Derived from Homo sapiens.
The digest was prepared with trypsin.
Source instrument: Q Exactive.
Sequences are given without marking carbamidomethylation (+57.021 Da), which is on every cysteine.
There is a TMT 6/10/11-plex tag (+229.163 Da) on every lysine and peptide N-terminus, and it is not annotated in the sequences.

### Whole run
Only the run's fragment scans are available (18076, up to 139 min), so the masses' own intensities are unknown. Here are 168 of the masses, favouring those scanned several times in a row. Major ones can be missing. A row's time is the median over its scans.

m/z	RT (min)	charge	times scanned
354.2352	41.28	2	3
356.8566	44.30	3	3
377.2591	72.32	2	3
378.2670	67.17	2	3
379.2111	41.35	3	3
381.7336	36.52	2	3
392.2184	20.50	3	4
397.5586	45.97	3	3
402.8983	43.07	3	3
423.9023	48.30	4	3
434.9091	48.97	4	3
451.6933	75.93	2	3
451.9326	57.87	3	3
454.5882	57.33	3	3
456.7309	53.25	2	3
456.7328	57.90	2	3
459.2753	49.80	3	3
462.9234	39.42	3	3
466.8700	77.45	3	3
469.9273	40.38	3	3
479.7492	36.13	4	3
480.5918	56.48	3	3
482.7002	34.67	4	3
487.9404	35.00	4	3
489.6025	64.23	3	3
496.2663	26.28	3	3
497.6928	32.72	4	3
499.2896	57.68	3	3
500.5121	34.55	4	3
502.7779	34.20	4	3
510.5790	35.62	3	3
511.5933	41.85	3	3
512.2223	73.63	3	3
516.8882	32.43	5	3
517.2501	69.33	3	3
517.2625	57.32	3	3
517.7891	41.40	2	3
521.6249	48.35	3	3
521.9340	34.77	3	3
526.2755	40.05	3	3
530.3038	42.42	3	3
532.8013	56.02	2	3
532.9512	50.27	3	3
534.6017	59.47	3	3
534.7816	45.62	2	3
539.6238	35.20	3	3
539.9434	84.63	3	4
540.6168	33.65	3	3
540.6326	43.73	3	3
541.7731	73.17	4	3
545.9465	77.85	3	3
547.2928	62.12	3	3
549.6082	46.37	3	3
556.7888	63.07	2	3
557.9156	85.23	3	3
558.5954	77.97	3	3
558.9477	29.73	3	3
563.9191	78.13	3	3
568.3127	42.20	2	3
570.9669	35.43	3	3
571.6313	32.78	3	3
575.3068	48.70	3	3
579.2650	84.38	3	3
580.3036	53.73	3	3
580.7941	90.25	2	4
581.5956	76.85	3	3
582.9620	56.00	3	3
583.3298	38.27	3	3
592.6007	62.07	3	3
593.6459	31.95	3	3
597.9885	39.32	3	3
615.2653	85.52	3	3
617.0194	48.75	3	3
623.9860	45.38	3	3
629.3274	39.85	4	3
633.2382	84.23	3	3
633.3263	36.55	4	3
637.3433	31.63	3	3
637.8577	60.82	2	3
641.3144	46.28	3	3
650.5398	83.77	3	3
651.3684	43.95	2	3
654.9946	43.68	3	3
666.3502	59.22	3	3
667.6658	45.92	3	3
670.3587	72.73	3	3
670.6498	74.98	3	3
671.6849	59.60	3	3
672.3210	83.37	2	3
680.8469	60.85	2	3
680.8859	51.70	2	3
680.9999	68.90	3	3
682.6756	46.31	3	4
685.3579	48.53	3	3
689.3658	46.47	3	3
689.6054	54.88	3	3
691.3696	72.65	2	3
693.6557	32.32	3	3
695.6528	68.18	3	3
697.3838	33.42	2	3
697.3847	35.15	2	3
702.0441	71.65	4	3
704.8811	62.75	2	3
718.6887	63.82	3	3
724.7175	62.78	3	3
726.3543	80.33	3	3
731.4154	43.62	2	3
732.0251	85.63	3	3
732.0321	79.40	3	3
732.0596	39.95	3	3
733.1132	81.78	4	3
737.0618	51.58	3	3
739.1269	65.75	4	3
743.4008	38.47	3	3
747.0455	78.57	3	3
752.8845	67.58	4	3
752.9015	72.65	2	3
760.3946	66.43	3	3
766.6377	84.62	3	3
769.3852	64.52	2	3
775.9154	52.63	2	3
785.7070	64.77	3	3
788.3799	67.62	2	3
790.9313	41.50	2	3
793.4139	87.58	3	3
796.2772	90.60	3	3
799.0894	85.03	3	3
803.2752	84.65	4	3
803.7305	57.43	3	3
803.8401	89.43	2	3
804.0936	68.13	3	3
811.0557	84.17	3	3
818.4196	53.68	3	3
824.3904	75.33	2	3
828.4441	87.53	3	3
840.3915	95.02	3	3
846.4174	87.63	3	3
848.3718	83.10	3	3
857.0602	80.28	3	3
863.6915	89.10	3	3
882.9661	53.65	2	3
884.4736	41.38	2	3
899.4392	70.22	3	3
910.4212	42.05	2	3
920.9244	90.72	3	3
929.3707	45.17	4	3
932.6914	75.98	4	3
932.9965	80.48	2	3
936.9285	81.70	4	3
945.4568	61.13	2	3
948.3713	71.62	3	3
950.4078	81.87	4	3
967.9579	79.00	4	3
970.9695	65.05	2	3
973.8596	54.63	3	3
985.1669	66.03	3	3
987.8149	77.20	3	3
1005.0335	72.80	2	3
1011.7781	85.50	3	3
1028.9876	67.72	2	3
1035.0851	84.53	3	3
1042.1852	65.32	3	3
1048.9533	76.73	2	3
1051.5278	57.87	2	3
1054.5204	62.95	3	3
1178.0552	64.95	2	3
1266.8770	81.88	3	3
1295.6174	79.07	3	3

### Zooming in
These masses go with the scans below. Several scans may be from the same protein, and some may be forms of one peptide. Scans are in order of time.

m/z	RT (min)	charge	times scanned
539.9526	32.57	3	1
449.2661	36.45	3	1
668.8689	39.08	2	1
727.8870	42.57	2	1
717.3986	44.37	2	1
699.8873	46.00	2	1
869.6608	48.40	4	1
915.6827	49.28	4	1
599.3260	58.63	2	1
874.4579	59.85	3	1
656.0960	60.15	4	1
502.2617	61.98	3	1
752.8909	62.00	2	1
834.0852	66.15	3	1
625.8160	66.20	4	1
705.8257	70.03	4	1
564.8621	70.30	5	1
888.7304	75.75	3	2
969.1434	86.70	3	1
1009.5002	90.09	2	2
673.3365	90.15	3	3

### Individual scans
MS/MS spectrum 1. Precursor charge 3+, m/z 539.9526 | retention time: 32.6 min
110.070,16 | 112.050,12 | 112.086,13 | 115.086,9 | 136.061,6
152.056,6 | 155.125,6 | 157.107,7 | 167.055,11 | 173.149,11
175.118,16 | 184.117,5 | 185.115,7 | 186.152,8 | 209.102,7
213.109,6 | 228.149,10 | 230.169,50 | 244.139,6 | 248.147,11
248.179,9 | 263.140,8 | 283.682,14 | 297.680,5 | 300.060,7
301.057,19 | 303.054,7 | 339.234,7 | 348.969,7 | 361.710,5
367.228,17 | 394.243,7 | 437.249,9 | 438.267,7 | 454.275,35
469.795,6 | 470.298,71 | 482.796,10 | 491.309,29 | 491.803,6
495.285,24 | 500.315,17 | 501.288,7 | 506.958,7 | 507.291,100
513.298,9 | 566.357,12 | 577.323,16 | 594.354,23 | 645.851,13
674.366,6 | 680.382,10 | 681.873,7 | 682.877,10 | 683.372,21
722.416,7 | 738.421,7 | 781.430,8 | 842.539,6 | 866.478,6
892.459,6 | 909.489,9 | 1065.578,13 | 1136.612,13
What it could be:
1. HAGVQTSRPIS[Phospho]R | 0.95
Peak assignments:
175.118 → y1
367.228 → b1
184.117 → b1++
438.267 → b2
495.285 → b3
248.147 → b3++
594.354 → b4
297.680 → b4++
722.416 → b5
361.710 → b5++
157.107 → y1-H2O
244.139 → y2-H3PO4
454.275 → y4-H3PO4
513.298 → y9-H3PO4++
577.323 → y11-H3PO4++
339.234 → a1
566.357 → a4
507.291 → p-H3PO4+++
110.070 → H immonium
112.086 → R-NH3 immonium
230.169 → tag ion

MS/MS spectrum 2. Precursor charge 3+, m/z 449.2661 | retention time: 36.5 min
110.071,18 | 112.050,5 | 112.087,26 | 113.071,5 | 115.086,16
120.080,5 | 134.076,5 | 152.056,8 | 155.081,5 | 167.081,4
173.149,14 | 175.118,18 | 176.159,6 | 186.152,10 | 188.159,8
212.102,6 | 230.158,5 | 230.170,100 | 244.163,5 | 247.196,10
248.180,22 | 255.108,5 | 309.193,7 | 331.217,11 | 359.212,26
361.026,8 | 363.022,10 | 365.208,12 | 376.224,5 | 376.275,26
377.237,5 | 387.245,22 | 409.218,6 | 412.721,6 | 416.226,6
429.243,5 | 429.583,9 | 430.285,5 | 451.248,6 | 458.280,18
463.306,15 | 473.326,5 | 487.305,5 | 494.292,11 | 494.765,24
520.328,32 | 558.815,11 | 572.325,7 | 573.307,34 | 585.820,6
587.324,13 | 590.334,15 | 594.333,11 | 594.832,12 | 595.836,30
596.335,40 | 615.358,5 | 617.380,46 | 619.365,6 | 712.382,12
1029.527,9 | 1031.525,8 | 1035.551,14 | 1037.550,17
What it could be:
1. EVDRPGSK | 0.99
Peak assignments:
376.275 → y1
463.306 → y2
520.328 → y3
617.380 → y4
309.193 → y4++
387.245 → y5++
494.292 → y7++
359.212 → b1
458.280 → b2
573.307 → b3
365.208 → b4++
712.382 → b4-NH3
331.217 → a1
430.285 → a2
112.087 → R-NH3 immonium
230.170 → tag ion

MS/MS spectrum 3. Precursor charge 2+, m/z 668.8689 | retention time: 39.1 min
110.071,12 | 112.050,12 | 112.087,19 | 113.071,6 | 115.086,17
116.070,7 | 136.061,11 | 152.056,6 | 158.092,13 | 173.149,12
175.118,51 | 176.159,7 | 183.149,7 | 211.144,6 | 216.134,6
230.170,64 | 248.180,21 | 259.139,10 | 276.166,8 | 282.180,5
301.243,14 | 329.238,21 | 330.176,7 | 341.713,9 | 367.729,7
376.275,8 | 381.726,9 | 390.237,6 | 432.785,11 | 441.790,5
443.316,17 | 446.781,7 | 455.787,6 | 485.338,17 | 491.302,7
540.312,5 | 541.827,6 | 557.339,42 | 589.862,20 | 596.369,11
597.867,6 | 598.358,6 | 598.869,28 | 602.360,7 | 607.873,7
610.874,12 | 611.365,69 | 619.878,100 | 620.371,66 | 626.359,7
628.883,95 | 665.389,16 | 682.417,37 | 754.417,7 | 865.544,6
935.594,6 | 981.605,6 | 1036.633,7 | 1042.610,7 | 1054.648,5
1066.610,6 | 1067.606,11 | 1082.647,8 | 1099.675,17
What it could be:
1. VRQS[Phospho]PLATR | 0.99
Peak assignments:
175.118 → y1
276.166 → y2
557.339 → y5
329.238 → b1
485.338 → b2
158.092 → y1-NH3
259.139 → y2-NH3
330.176 → y3-NH3
540.312 → y5-NH3
626.359 → y6-H3PO4
754.417 → y7-H3PO4
596.369 → b3-NH3
682.417 → b4-H3PO4
341.713 → b4-H3PO4++
390.237 → b5-H3PO4++
446.781 → b6-H3PO4++
301.243 → a1
619.878 → p-H3PO4++
282.180 → int. PLA
112.087 → R-NH3 immonium
230.170 → tag ion

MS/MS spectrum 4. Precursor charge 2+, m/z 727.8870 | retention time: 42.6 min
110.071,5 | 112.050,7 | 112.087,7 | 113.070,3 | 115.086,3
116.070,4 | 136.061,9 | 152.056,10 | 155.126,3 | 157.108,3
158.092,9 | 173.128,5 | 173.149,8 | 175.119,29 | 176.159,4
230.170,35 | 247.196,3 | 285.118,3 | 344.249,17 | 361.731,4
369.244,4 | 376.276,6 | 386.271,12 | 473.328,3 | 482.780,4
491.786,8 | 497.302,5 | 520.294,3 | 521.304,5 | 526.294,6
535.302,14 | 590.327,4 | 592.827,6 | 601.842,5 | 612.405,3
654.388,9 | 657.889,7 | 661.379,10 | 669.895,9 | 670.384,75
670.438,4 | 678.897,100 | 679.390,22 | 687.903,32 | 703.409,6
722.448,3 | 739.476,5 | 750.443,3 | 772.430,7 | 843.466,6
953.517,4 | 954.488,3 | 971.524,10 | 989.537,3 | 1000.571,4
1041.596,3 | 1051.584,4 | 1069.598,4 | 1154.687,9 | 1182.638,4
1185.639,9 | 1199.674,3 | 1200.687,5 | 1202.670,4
What it could be:
1. RQAS[Phospho]LSQSIR | 0.95
Peak assignments:
175.119 → y1
590.327 → y5
703.409 → y6
386.271 → b1
157.108 → y1-H2O
158.092 → y1-NH3
772.430 → y7-H3PO4
843.466 → y8-H3PO4
971.524 → y9-H3PO4
497.302 → b2-NH3
654.388 → b4-H3PO4
491.786 → b7-H3PO4++
1069.598 → b8-H3PO4
535.302 → b8-H3PO4++
678.897 → p-H3PO4++
112.087 → R-NH3 immonium
230.170 → tag ion

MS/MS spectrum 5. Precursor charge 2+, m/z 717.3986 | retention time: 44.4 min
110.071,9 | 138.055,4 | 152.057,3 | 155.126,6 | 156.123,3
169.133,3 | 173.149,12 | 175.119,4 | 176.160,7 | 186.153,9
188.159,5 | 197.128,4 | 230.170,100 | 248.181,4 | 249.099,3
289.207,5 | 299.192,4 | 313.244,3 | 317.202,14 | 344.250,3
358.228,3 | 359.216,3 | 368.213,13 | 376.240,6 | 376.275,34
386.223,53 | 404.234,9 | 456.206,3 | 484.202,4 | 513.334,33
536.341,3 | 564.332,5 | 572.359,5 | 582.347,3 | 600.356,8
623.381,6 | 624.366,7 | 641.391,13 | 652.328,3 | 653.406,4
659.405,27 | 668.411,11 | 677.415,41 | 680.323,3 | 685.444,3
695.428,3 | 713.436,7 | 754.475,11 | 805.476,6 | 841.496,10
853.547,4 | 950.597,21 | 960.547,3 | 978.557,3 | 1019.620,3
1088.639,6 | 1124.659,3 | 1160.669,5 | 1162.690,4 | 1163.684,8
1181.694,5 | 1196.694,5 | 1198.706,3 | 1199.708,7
What it could be:
1. SS[Phospho]PVLQHK | 0.99
Peak assignments:
376.275 → y1
513.334 → y2
641.391 → y3
754.475 → y4
853.547 → y5
950.597 → y6
317.202 → b1
484.202 → b2
680.323 → b4
623.381 → y3-H2O
624.366 → y3-NH3
1019.620 → y7-H3PO4
386.223 → b2-H3PO4
582.347 → b4-H3PO4
695.428 → b5-H3PO4
960.547 → b7-H3PO4
289.207 → a1
456.206 → a2
652.328 → a4
668.411 → p-H3PO4++
110.071 → H immonium
230.170 → tag ion

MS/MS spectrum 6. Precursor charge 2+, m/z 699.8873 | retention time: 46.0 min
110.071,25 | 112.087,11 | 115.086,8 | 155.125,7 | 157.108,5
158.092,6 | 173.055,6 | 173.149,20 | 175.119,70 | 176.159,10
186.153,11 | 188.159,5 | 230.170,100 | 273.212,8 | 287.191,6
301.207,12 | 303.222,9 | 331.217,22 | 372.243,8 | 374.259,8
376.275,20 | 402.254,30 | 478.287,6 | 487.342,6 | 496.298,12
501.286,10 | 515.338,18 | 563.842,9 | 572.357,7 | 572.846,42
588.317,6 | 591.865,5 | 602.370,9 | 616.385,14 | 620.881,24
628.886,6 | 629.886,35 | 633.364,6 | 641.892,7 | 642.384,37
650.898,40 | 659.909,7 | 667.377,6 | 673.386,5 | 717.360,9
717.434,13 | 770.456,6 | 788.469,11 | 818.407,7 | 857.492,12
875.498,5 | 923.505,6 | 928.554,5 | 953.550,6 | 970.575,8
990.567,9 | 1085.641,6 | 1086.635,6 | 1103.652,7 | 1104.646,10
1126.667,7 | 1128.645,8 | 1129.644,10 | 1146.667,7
What it could be:
1. TAITTAS[Phospho]IRR | 0.98
Peak assignments:
175.119 → y1
331.217 → b1
402.254 → b2
515.338 → b3
616.385 → b4
717.434 → b5
788.469 → b6
157.108 → y1-H2O
158.092 → y1-NH3
770.456 → b6-H2O
857.492 → b7-H3PO4
970.575 → b8-H3PO4
1126.667 → b9-H3PO4
563.842 → b9-H3PO4++
303.222 → a1
374.259 → a2
487.342 → a3
650.898 → p-H3PO4++
112.087 → R-NH3 immonium
230.170 → tag ion

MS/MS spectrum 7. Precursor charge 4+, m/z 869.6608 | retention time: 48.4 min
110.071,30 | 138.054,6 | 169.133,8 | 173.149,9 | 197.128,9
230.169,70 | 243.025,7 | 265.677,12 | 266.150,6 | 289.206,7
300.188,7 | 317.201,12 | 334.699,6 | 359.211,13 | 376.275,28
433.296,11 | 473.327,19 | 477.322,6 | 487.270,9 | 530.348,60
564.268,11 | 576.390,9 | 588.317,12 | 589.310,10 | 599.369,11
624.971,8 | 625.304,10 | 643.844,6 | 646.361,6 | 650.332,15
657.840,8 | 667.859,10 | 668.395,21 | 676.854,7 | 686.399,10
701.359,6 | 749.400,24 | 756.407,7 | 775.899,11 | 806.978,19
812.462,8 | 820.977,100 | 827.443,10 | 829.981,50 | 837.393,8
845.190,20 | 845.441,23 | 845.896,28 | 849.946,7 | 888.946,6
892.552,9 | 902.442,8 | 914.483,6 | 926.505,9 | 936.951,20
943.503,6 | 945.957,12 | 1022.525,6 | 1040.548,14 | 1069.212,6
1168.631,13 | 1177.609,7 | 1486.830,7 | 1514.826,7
What it could be:
1. SPSSPAAVNHHSSSDISPVSNESTSSS[Phospho]PGK | 0.95
Peak assignments:
376.275 → y1
433.296 → y2
530.348 → y3
265.677 → y3++
317.201 → b1
588.317 → b4
756.407 → b6
827.443 → b7
926.505 → b8
1040.548 → b9
1177.609 → b10
589.310 → b10++
657.840 → b11++
701.359 → b12++
845.896 → b15++
564.268 → b15+++
902.442 → b16++
945.957 → b17++
599.369 → y4-H3PO4
300.188 → y4-H3PO4++
686.399 → y5-H3PO4
837.393 → b15-NH3++
936.951 → b17-H2O++
289.206 → a1
110.071 → H immonium
230.169 → tag ion

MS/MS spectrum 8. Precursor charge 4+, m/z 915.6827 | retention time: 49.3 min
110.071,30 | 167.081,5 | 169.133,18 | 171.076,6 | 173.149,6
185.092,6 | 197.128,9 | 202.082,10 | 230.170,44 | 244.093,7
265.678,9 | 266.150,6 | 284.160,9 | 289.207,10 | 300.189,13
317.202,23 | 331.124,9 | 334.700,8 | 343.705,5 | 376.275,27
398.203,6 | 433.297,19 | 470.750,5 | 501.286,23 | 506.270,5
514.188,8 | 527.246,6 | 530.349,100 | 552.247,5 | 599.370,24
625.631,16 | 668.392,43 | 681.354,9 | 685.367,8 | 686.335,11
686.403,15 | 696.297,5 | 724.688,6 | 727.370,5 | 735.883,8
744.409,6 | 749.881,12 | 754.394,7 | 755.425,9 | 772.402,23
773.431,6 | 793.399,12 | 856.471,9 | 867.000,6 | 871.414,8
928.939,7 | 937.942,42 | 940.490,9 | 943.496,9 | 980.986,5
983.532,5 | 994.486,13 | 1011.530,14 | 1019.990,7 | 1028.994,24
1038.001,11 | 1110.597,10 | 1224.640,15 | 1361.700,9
Relative to scan 7, the neutral mass is about 184.09 Da heavier. The peaks in common include scan 7's b1, y1, y2, y3 and y3++. Moved by the same mass: scan 7's b4 to 772.402 (b6 here), b6 to 940.490 (b8 here), b7 to 1011.530 (b9 here), b8 to 1110.597 (b10 here), b9 to 1224.640 (b11 here).
What it could be:
1. SPSPSSPAAVNHHSSSDISPVSNESTSSS[Phospho]PGK | 0.99
Peak assignments:
376.275 → y1
433.297 → y2
530.349 → y3
265.678 → y3++
871.414 → y6
317.202 → b1
501.286 → b3
685.367 → b5
772.402 → b6
940.490 → b8
1011.530 → b9
1110.597 → b10
1224.640 → b11
1361.700 → b12
681.354 → b12++
749.881 → b13++
793.399 → b14++
937.942 → b17++
625.631 → b17+++
994.486 → b18++
1038.001 → b19++
724.688 → b20+++
599.370 → y4-H3PO4
300.189 → y4-H3PO4++
686.403 → y5-H3PO4
343.705 → y5-H3PO4++
773.431 → y6-H3PO4
754.394 → b6-H2O
928.939 → b17-H2O++
1028.994 → b19-H2O++
289.207 → a1
744.409 → a6
983.532 → a9
167.081 → int. PS-H2O
169.133 → int. PV-CO
185.092 → int. PS
197.128 → int. PV
202.082 → int. SN
244.093 → int. NE
266.150 → int. SPV-H2O
284.160 → int. SPV
331.124 → int. SNE
398.203 → int. PVSN
527.246 → int. PVSNE
110.071 → H immonium
230.170 → tag ion

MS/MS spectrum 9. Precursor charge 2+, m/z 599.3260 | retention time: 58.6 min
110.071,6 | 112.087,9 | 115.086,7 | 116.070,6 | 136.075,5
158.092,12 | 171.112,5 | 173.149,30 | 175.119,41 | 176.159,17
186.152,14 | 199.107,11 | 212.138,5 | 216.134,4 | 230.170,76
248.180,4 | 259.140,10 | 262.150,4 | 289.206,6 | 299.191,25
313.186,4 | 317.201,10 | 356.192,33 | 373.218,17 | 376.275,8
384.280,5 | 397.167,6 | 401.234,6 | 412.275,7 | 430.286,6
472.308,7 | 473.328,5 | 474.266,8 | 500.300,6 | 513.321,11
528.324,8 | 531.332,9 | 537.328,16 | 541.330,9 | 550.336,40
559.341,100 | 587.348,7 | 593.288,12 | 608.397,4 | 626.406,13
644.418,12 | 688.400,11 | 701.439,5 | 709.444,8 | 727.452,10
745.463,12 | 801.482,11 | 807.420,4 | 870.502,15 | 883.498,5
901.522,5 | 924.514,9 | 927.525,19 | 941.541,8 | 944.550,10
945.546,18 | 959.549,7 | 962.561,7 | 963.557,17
What it could be:
1. S[Phospho]LTLTPTR | 0.98
Peak assignments:
175.119 → y1
373.218 → y3
474.266 → y4
587.348 → y5
688.400 → y6
801.482 → y7
397.167 → b1
158.092 → y1-NH3
259.140 → y2-NH3
356.192 → y3-NH3
412.275 → b2-H3PO4
513.321 → b3-H3PO4
593.288 → b3-H2O
626.406 → b4-H3PO4
727.452 → b5-H3PO4
807.420 → b5-H2O
550.336 → p-H3PO4++
112.087 → R-NH3 immonium
230.170 → tag ion

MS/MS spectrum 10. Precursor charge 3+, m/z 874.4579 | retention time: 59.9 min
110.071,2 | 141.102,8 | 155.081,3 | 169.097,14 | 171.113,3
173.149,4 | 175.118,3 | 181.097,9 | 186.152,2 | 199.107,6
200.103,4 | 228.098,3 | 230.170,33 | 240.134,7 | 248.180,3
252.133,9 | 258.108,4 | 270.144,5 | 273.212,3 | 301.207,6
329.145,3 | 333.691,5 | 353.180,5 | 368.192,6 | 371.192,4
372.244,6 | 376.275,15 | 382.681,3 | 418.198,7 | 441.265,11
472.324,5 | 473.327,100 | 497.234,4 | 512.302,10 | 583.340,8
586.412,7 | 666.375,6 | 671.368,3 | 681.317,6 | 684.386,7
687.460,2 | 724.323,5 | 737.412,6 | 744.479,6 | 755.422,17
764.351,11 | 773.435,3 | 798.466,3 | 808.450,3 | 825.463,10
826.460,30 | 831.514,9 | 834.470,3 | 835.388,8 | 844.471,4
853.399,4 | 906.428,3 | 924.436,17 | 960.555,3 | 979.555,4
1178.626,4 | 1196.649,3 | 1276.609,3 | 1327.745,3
What it could be:
1. AAS[Phospho]AATAAPTATPAAQESGTIPK | 0.99
Peak assignments:
376.275 → y1
473.327 → y2
586.412 → y3
687.460 → y4
744.479 → y5
831.514 → y6
960.555 → y7
1327.745 → y11
301.207 → b1
372.244 → b2
681.317 → b5
853.399 → b7
924.436 → b8
441.265 → b3-H3PO4
512.302 → b4-H3PO4
583.340 → b5-H3PO4
684.386 → b6-H3PO4
764.351 → b6-H2O
755.422 → b7-H3PO4
835.388 → b7-H2O
826.460 → b8-H3PO4
906.428 → b8-H2O
1196.649 → b12-H3PO4
1276.609 → b12-H2O
273.212 → a1
141.102 → int. AP-CO
169.097 → int. AP
171.113 → int. PT-CO
181.097 → int. PT-H2O
199.107 → int. PT
200.103 → int. AQ
240.134 → int. AAP
252.133 → int. APT-H2O
258.108 → int. QE
270.144 → int. APT
329.145 → int. AQE
368.192 → int. PAAQ
371.192 → int. PTAT
497.234 → int. PAAQE
230.170 → tag ion

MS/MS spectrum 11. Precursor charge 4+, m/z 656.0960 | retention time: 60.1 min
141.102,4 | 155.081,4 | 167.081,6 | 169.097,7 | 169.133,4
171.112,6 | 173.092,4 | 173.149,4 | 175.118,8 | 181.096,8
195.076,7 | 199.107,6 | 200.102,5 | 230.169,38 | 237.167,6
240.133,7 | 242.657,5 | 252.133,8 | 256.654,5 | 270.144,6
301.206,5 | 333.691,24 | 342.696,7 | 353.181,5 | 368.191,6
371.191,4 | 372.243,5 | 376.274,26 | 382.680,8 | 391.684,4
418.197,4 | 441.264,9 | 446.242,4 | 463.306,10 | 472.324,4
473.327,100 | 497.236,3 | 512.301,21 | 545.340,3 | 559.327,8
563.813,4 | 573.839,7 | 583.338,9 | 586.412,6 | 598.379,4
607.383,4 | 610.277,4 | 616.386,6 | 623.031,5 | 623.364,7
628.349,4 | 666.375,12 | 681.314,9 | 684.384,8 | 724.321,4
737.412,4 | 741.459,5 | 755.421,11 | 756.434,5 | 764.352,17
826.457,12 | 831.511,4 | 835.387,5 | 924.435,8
The same neutral mass as scan 10, at another charge and at about the same time. Recurring here: scan 10's b1, b2, b5, b8, y1, y2, y3 and y6.
What it could be:
1. AAS[Phospho]AATAAPTATPAAQESGTIPK | 0.99
Peak assignments:
376.274 → y1
473.327 → y2
237.167 → y2++
586.412 → y3
831.511 → y6
301.206 → b1
372.243 → b2
610.277 → b4
681.314 → b5
924.435 → b8
441.264 → b3-H3PO4
512.301 → b4-H3PO4
583.338 → b5-H3PO4
684.384 → b6-H3PO4
764.352 → b6-H2O
755.421 → b7-H3PO4
835.387 → b7-H2O
826.457 → b8-H3PO4
141.102 → int. AP-CO
155.081 → int. AT-H2O
169.097 → int. AP
171.112 → int. PT-CO
173.092 → int. AT
181.096 → int. PT-H2O
199.107 → int. PT
200.102 → int. AQ
240.133 → int. AAP
252.133 → int. APT-H2O
270.144 → int. APT
368.191 → int. PAAQ
371.191 → int. PTAT
497.236 → int. PAAQE
230.169 → tag ion

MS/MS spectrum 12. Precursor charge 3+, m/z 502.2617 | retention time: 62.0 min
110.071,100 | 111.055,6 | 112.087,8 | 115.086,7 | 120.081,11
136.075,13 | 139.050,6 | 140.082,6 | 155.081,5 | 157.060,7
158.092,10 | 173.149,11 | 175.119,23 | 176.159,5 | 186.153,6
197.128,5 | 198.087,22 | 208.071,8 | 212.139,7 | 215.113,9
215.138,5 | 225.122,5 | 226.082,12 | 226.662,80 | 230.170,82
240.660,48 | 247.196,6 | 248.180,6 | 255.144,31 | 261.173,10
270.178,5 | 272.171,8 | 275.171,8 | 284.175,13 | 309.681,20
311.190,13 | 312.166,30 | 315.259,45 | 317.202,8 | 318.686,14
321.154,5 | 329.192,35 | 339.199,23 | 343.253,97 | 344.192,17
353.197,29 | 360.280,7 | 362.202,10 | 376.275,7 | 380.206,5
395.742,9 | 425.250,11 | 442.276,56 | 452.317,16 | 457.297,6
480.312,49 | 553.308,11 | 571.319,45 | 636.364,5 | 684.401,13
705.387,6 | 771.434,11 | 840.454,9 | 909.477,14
What it could be:
1. LHSS[Phospho]SLELGPR | 0.90
2. LHS[Phospho]SSLELGPR | 0.10
Localization is not certain.
Peak assignments, taking the likeliest candidate:
175.119 → y1
272.171 → y2
329.192 → y3
442.276 → y4
571.319 → y5
684.401 → y6
771.434 → y7
343.253 → b1
480.312 → b2
240.660 → b2++
284.175 → b3++
158.092 → y1-NH3
255.144 → y2-NH3
312.166 → y3-NH3
425.250 → y4-NH3
553.308 → y5-H2O
840.454 → y8-H3PO4
275.171 → b3-H2O++
636.364 → b4-H3PO4
318.686 → b4-H3PO4++
362.202 → b5-H3PO4++
315.259 → a1
452.317 → a2
155.081 → int. GP
110.071 → H immonium
112.087 → R-NH3 immonium
230.170 → tag ion

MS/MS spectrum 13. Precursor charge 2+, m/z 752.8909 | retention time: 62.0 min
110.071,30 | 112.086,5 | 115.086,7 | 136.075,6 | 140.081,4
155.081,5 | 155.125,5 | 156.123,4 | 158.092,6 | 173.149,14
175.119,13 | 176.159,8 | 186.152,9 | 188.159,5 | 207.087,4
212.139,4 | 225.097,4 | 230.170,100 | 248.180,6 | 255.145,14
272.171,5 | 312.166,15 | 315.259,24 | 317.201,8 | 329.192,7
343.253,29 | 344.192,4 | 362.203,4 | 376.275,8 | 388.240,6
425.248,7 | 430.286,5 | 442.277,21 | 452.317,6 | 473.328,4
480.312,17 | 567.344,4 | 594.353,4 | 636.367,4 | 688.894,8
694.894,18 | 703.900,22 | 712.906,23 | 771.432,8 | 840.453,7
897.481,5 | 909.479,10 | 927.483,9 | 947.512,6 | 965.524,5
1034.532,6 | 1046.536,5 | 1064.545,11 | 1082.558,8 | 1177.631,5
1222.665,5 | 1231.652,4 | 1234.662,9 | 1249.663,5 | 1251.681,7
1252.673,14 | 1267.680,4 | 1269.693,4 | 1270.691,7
The same neutral mass as scan 12, at another charge and at about the same time. Shared peaks include scan 12's b1, b2, y1, y2, y3, y4 and y7.
What it could be:
1. LHSS[Phospho]SLELGPR | 0.95
Peak assignments:
175.119 → y1
272.171 → y2
329.192 → y3
442.277 → y4
771.432 → y7
343.253 → b1
480.312 → b2
567.344 → b3
158.092 → y1-NH3
255.145 → y2-NH3
312.166 → y3-NH3
425.248 → y4-NH3
840.453 → y8-H3PO4
927.483 → y9-H3PO4
1064.545 → y10-H3PO4
636.367 → b4-H3PO4
362.203 → b5-H3PO4++
965.524 → b7-H3PO4
315.259 → a1
452.317 → a2
703.900 → p-H3PO4++
155.081 → int. GP
207.087 → int. HS-H2O
225.097 → int. HS
110.071 → H immonium
112.086 → R-NH3 immonium
230.170 → tag ion

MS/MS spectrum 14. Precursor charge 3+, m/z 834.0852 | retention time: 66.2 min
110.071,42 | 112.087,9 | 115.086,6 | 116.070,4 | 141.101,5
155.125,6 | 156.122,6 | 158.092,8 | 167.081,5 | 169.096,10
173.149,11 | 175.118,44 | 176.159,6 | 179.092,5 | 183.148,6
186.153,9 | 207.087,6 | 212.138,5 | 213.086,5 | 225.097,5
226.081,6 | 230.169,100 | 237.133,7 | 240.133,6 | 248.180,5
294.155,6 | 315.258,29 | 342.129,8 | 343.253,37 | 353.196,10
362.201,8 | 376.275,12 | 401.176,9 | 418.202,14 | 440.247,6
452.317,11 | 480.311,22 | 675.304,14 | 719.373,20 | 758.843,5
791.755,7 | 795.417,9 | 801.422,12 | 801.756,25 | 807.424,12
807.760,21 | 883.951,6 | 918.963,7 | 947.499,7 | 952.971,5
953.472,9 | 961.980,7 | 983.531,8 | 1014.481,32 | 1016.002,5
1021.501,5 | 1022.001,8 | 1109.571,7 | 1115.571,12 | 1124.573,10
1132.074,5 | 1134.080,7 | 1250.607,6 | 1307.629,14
Relative to scan 13, this peptide measures about 995.47 Da heavier. Recurring here: that scan's b1, b2 and y1.
What it could be:
1. LHSS[Phospho]SLELGPRPLEQENER | 0.55
2. LHS[Phospho]SSLELGPRPLEQENER | 0.35
3. LHSSS[Phospho]LELGPRPLEQENER | 0.05
Localization is not certain.
Peak assignments, taking the likeliest candidate:
175.118 → y1
418.202 → y3
675.304 → y5
1014.481 → y8
719.373 → y12++
883.951 → y15++
343.253 → b1
480.311 → b2
158.092 → y1-NH3
401.176 → y3-NH3
1250.607 → y10-NH3
1307.629 → y11-NH3
961.980 → y17-H3PO4++
362.201 → b5-H3PO4++
315.258 → a1
452.317 → a2
801.422 → p-H3PO4+++
207.087 → int. HS-H2O
225.097 → int. HS
110.071 → H immonium
112.087 → R-NH3 immonium
230.169 → tag ion
801.756 → p-H3PO4+++ M+1

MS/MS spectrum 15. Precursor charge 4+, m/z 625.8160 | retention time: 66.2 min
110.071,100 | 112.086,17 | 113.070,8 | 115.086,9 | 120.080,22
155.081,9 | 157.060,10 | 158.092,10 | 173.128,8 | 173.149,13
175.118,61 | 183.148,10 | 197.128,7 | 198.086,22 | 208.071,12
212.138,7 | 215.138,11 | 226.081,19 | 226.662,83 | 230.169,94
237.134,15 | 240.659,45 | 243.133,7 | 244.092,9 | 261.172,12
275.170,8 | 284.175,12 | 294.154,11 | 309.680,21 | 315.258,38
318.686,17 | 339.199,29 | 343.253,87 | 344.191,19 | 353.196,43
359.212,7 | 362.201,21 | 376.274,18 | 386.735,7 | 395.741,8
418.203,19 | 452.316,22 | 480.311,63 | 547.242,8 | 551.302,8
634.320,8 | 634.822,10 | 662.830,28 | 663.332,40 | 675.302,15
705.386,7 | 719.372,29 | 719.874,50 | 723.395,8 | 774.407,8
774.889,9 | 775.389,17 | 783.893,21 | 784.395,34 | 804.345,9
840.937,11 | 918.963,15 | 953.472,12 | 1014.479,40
Relative to scan 13, the neutral mass is about 995.47 Da heavier. Recurring here: scan 13's b1, b2 and y1.
What it could be:
1. LHSS[Phospho]SLELGPRPLEQENER | 0.70
2. LHS[Phospho]SSLELGPRPLEQENER | 0.20
3. LHSSS[Phospho]LELGPRPLEQENER | 0.05
Localization is not certain.
Peak assignments, taking the likeliest candidate:
175.118 → y1
418.203 → y3
547.242 → y4
675.302 → y5
804.345 → y6
1014.479 → y8
634.320 → y10++
662.830 → y11++
719.372 → y12++
783.893 → y13++
343.253 → b1
480.311 → b2
240.659 → b2++
284.175 → b3++
158.092 → y1-NH3
774.889 → y13-H2O++
275.170 → b3-H2O++
318.686 → b4-H3PO4++
723.395 → b5-H3PO4
362.201 → b5-H3PO4++
315.258 → a1
452.316 → a2
155.081 → int. GP
215.138 → int. LE-CO
226.081 → int. EN-H2O
243.133 → int. LE
244.092 → int. EN
110.071 → H immonium
112.086 → R-NH3 immonium
230.169 → tag ion
634.822 → y10++ M+1
663.332 → y11++ M+1
719.874 → y12++ M+1
784.395 → y13++ M+1

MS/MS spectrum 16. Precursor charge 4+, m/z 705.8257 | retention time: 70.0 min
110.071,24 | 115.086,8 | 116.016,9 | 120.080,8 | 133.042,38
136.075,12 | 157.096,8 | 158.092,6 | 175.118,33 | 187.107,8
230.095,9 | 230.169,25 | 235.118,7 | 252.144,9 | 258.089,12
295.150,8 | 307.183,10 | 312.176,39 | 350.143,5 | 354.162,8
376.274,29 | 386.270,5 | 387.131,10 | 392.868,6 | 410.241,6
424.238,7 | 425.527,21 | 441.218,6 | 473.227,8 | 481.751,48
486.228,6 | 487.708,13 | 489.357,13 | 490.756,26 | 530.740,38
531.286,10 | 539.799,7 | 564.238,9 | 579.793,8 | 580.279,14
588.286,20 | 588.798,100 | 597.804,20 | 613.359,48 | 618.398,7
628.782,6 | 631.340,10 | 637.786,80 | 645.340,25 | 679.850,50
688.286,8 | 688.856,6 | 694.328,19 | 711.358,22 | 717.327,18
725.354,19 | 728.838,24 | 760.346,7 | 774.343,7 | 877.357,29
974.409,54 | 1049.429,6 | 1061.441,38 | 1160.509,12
What it could be:
1. RSAS[Phospho]PHDVDLCLVSPCEFEHR | 0.80
2. RS[Phospho]ASPHDVDLCLVSPCEFEHR | 0.15
Localization is not certain.
Peak assignments, taking the likeliest candidate:
175.118 → y1
312.176 → y2
441.218 → y3
588.286 → y4
717.327 → y5
877.357 → y6
974.409 → y7
487.708 → y7++
1061.441 → y8
1160.509 → y9
386.270 → b1
473.227 → b6++
530.740 → b7++
354.162 → b7+++
637.786 → b9++
425.527 → b9+++
694.328 → b10++
774.343 → b11++
158.092 → y1-NH3
295.150 → y2-NH3
613.359 → b4-H3PO4
307.183 → b4-H3PO4++
424.238 → b6-H3PO4++
481.751 → b7-H3PO4++
531.286 → b8-H3PO4++
588.798 → b9-H3PO4++
628.782 → b9-H2O++
645.340 → b10-H3PO4++
725.354 → b11-H3PO4++
187.107 → int. VS
230.095 → int. PC-CO
235.118 → int. PH
258.089 → int. PC
350.143 → int. PHD
387.131 → int. PCE
564.238 → int. PHDVD
110.071 → H immonium
120.080 → F immonium
133.042 → C(cam) immonium
230.169 → tag ion

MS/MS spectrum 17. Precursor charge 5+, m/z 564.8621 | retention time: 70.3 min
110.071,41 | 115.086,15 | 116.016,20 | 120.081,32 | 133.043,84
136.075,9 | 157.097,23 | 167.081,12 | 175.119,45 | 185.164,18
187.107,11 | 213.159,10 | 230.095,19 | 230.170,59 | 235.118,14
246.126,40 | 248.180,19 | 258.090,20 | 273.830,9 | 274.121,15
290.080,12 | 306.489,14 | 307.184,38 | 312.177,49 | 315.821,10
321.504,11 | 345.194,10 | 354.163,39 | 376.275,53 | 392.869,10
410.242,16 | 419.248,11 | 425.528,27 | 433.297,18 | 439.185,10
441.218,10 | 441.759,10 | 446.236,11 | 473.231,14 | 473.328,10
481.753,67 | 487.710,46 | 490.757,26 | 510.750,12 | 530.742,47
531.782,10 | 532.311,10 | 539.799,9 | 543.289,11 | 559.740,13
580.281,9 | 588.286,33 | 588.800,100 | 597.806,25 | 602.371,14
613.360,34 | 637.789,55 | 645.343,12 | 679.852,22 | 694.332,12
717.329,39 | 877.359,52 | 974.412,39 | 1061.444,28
What it could be:
1. RSAS[Phospho]PHDVDLCLVSPCEFEHR | 0.95
2. RS[Phospho]ASPHDVDLCLVSPCEFEHR | 0.05
Localization is not certain.
Peak assignments, taking the likeliest candidate:
175.119 → y1
312.177 → y2
441.218 → y3
588.286 → y4
717.329 → y5
877.359 → y6
439.185 → y6++
974.412 → y7
487.710 → y7++
1061.444 → y8
473.231 → b6++
315.821 → b6+++
530.742 → b7++
354.163 → b7+++
580.281 → b8++
637.789 → b9++
425.528 → b9+++
694.332 → b10++
613.360 → b4-H3PO4
307.184 → b4-H3PO4++
481.753 → b7-H3PO4++
588.800 → b9-H3PO4++
645.343 → b10-H3PO4++
185.164 → int. LV-CO
187.107 → int. VS
213.159 → int. LV
230.095 → int. PC-CO
235.118 → int. PH
246.126 → int. LC-CO
258.090 → int. PC
274.121 → int. LC
290.080 → int. CE
110.071 → H immonium
120.081 → F immonium
133.043 → C(cam) immonium
230.170 → tag ion

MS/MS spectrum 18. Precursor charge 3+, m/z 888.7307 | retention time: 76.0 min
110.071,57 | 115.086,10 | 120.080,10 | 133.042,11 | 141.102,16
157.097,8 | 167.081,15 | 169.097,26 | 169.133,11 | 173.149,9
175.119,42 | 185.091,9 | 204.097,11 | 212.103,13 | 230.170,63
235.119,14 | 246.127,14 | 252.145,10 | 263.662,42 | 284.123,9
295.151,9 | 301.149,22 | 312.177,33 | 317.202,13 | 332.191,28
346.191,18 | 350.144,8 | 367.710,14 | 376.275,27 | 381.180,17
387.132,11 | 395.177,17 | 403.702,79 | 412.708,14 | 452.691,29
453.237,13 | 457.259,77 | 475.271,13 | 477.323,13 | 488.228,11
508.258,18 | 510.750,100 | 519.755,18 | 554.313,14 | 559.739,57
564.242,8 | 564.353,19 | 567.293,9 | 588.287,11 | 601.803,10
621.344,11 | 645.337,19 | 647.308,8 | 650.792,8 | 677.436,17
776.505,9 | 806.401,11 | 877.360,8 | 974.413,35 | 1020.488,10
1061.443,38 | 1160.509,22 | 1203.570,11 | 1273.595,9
Against scan 17, this peptide measures about 156.10 Da lighter. Shared peaks include scan 17's y1, y2, y4, y6, y7 and y8. Shifted by that mass, divided by the ion's charge: scan 17's b6++ to 395.177 (b5++ here), b7++ to 452.691 (b6++ here), b9++ to 559.739 (b8++ here).
What it could be:
1. SAS[Phospho]PHDVDLCLVSPCEFEHR | 0.98
Peak assignments:
175.119 → y1
312.177 → y2
588.287 → y4
877.360 → y6
974.413 → y7
1061.443 → y8
1160.509 → y9
1273.595 → y10
317.202 → b1
395.177 → b5++
452.691 → b6++
559.739 → b8++
295.151 → y2-NH3
457.259 → b3-H3PO4
554.313 → b4-H3PO4
346.191 → b5-H3PO4++
806.401 → b6-H3PO4
403.702 → b6-H3PO4++
453.237 → b7-H3PO4++
1020.488 → b8-H3PO4
510.750 → b8-H3PO4++
567.293 → b9-H3PO4++
647.308 → b10-H3PO4++
157.097 → int. SP-CO
167.081 → int. SP-H2O
185.091 → int. SP
235.119 → int. PH
350.144 → int. PHD
387.132 → int. PCE
564.242 → int. PHDVD
110.071 → H immonium
120.080 → F immonium
133.042 → C(cam) immonium
230.170 → tag ion

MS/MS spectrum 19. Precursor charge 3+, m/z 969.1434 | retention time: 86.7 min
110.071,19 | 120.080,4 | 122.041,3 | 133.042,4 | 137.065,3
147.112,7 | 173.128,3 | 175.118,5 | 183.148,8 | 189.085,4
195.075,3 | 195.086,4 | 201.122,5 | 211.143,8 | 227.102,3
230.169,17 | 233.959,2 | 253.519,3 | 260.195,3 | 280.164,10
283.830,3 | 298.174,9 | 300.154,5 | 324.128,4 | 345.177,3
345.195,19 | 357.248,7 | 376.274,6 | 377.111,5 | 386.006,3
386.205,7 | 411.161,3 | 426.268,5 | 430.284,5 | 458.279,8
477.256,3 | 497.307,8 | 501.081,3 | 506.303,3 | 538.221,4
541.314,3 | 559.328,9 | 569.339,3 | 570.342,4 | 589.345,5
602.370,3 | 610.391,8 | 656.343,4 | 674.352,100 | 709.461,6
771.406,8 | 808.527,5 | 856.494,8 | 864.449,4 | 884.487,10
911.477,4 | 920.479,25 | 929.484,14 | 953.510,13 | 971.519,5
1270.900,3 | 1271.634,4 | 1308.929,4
What it could be: none found

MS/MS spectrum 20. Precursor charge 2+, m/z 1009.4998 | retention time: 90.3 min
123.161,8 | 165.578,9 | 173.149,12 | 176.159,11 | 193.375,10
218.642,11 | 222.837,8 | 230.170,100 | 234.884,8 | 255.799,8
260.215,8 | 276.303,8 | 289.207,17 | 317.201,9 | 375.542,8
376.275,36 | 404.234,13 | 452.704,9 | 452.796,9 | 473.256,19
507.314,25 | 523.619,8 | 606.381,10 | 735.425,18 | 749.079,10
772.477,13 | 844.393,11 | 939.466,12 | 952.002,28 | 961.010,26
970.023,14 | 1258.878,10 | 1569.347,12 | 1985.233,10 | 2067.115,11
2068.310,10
What it could be:
1. SSS[Phospho]QENLLDEVMK | 0.98
Peak assignments:
376.275 → y1
507.314 → y2
606.381 → y3
735.425 → y4
317.201 → b1
404.234 → b2
473.256 → b3-H3PO4
844.393 → b6-H3PO4
289.207 → a1
230.170 → tag ion

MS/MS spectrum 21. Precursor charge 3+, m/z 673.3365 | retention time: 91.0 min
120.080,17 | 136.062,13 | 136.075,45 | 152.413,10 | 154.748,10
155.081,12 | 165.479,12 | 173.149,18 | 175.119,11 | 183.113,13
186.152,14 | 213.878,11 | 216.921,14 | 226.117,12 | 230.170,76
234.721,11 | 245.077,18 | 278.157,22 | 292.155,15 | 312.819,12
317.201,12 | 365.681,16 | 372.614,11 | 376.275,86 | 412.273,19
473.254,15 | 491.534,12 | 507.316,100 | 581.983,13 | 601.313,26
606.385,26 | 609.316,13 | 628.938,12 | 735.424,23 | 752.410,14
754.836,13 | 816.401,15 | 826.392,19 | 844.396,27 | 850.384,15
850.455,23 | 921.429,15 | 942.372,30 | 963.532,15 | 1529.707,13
The same neutral mass as scan 20, in a different charge state. The peaks in common include scan 20's b1, y1, y2, y3 and y4.
What it could be:
1. SSS[Phospho]QENLLDEVMK | 0.60
2. SS[Phospho]SQENLLDEVMK | 0.40
Localization is not certain.
Peak assignments, taking the likeliest candidate:
376.275 → y1
507.316 → y2
606.385 → y3
735.424 → y4
850.455 → y5
963.532 → y6
317.201 → b1
942.372 → b6
473.254 → b3-H3PO4
601.313 → b4-H3PO4
844.396 → b6-H3PO4
245.077 → int. DE
230.170 → tag ion

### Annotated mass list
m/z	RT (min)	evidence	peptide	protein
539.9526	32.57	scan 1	HAGVQTSRPIS[Phospho]R	CDR2L
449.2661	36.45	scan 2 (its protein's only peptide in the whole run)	EVDRPGSK	RPL3 (rests on one peptide)
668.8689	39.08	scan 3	VRQS[Phospho]PLATR	PEX14
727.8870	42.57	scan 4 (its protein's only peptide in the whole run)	RQAS[Phospho]LSQSIR	RHBDF2 (rests on one peptide)
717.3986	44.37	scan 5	SS[Phospho]PVLQHK	CCDC88A
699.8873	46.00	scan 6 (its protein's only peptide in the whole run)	TAITTAS[Phospho]IRR	HYCC2 (rests on one peptide)
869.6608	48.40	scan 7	SPSSPAAVNHHSSSDISPVSNESTSSS[Phospho]PGK	PEX14
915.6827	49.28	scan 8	SPSPSSPAAVNHHSSSDISPVSNESTSSS[Phospho]PGK	PEX14
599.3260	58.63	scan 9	S[Phospho]LTLTPTR	CCDC88A
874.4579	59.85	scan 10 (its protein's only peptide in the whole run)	AAS[Phospho]AATAAPTATPAAQESGTIPK	AGPS (rests on one peptide)
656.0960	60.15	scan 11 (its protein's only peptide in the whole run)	AAS[Phospho]AATAAPTATPAAQESGTIPK	AGPS (rests on one peptide)
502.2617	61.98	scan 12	LHSS[Phospho]SLELGPR (site uncertain)	CDR2L
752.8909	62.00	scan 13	LHSS[Phospho]SLELGPR	CDR2L
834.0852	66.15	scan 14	LHSS[Phospho]SLELGPRPLEQENER (site uncertain)	CDR2L
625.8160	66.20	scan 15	LHSS[Phospho]SLELGPRPLEQENER (site uncertain)	CDR2L
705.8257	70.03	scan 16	RSAS[Phospho]PHDVDLCLVSPCEFEHR (site uncertain)	MAP1S
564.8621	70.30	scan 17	RSAS[Phospho]PHDVDLCLVSPCEFEHR (site uncertain)	MAP1S
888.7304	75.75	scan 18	SAS[Phospho]PHDVDLCLVSPCEFEHR	MAP1S
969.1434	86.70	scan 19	unknown	-
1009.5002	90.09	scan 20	SSS[Phospho]QENLLDEVMK	CCDC88A
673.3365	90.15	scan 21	SSS[Phospho]QENLLDEVMK (site uncertain)	CCDC88A

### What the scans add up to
- Scans 1, 12, 13, 14 and 15: 3 peptides of Cerebellar degeneration-related protein 2-like (CDR2L, Q86X02). These scans cover residues 176-194 and 383-394 of its 465 residues.
- Scans 3, 7 and 8: 3 peptides of Peroxisomal membrane protein PEX14 (PEX14, O75381). These scans cover residues 41-49 and 247-278 of its 377 residues.
- Scans 5, 9, 20 and 21: 3 peptides of Girdin (CCDC88A, Q3V6T2). These scans cover residues 1417-1424, 1652-1659 and 1700-1712 of its 1871 residues.
- Scans 16, 17 and 18: 2 peptides of Microtubule-associated protein 1S (MAP1S, Q66K74). These scans cover residues 728-748 of its 1059 residues.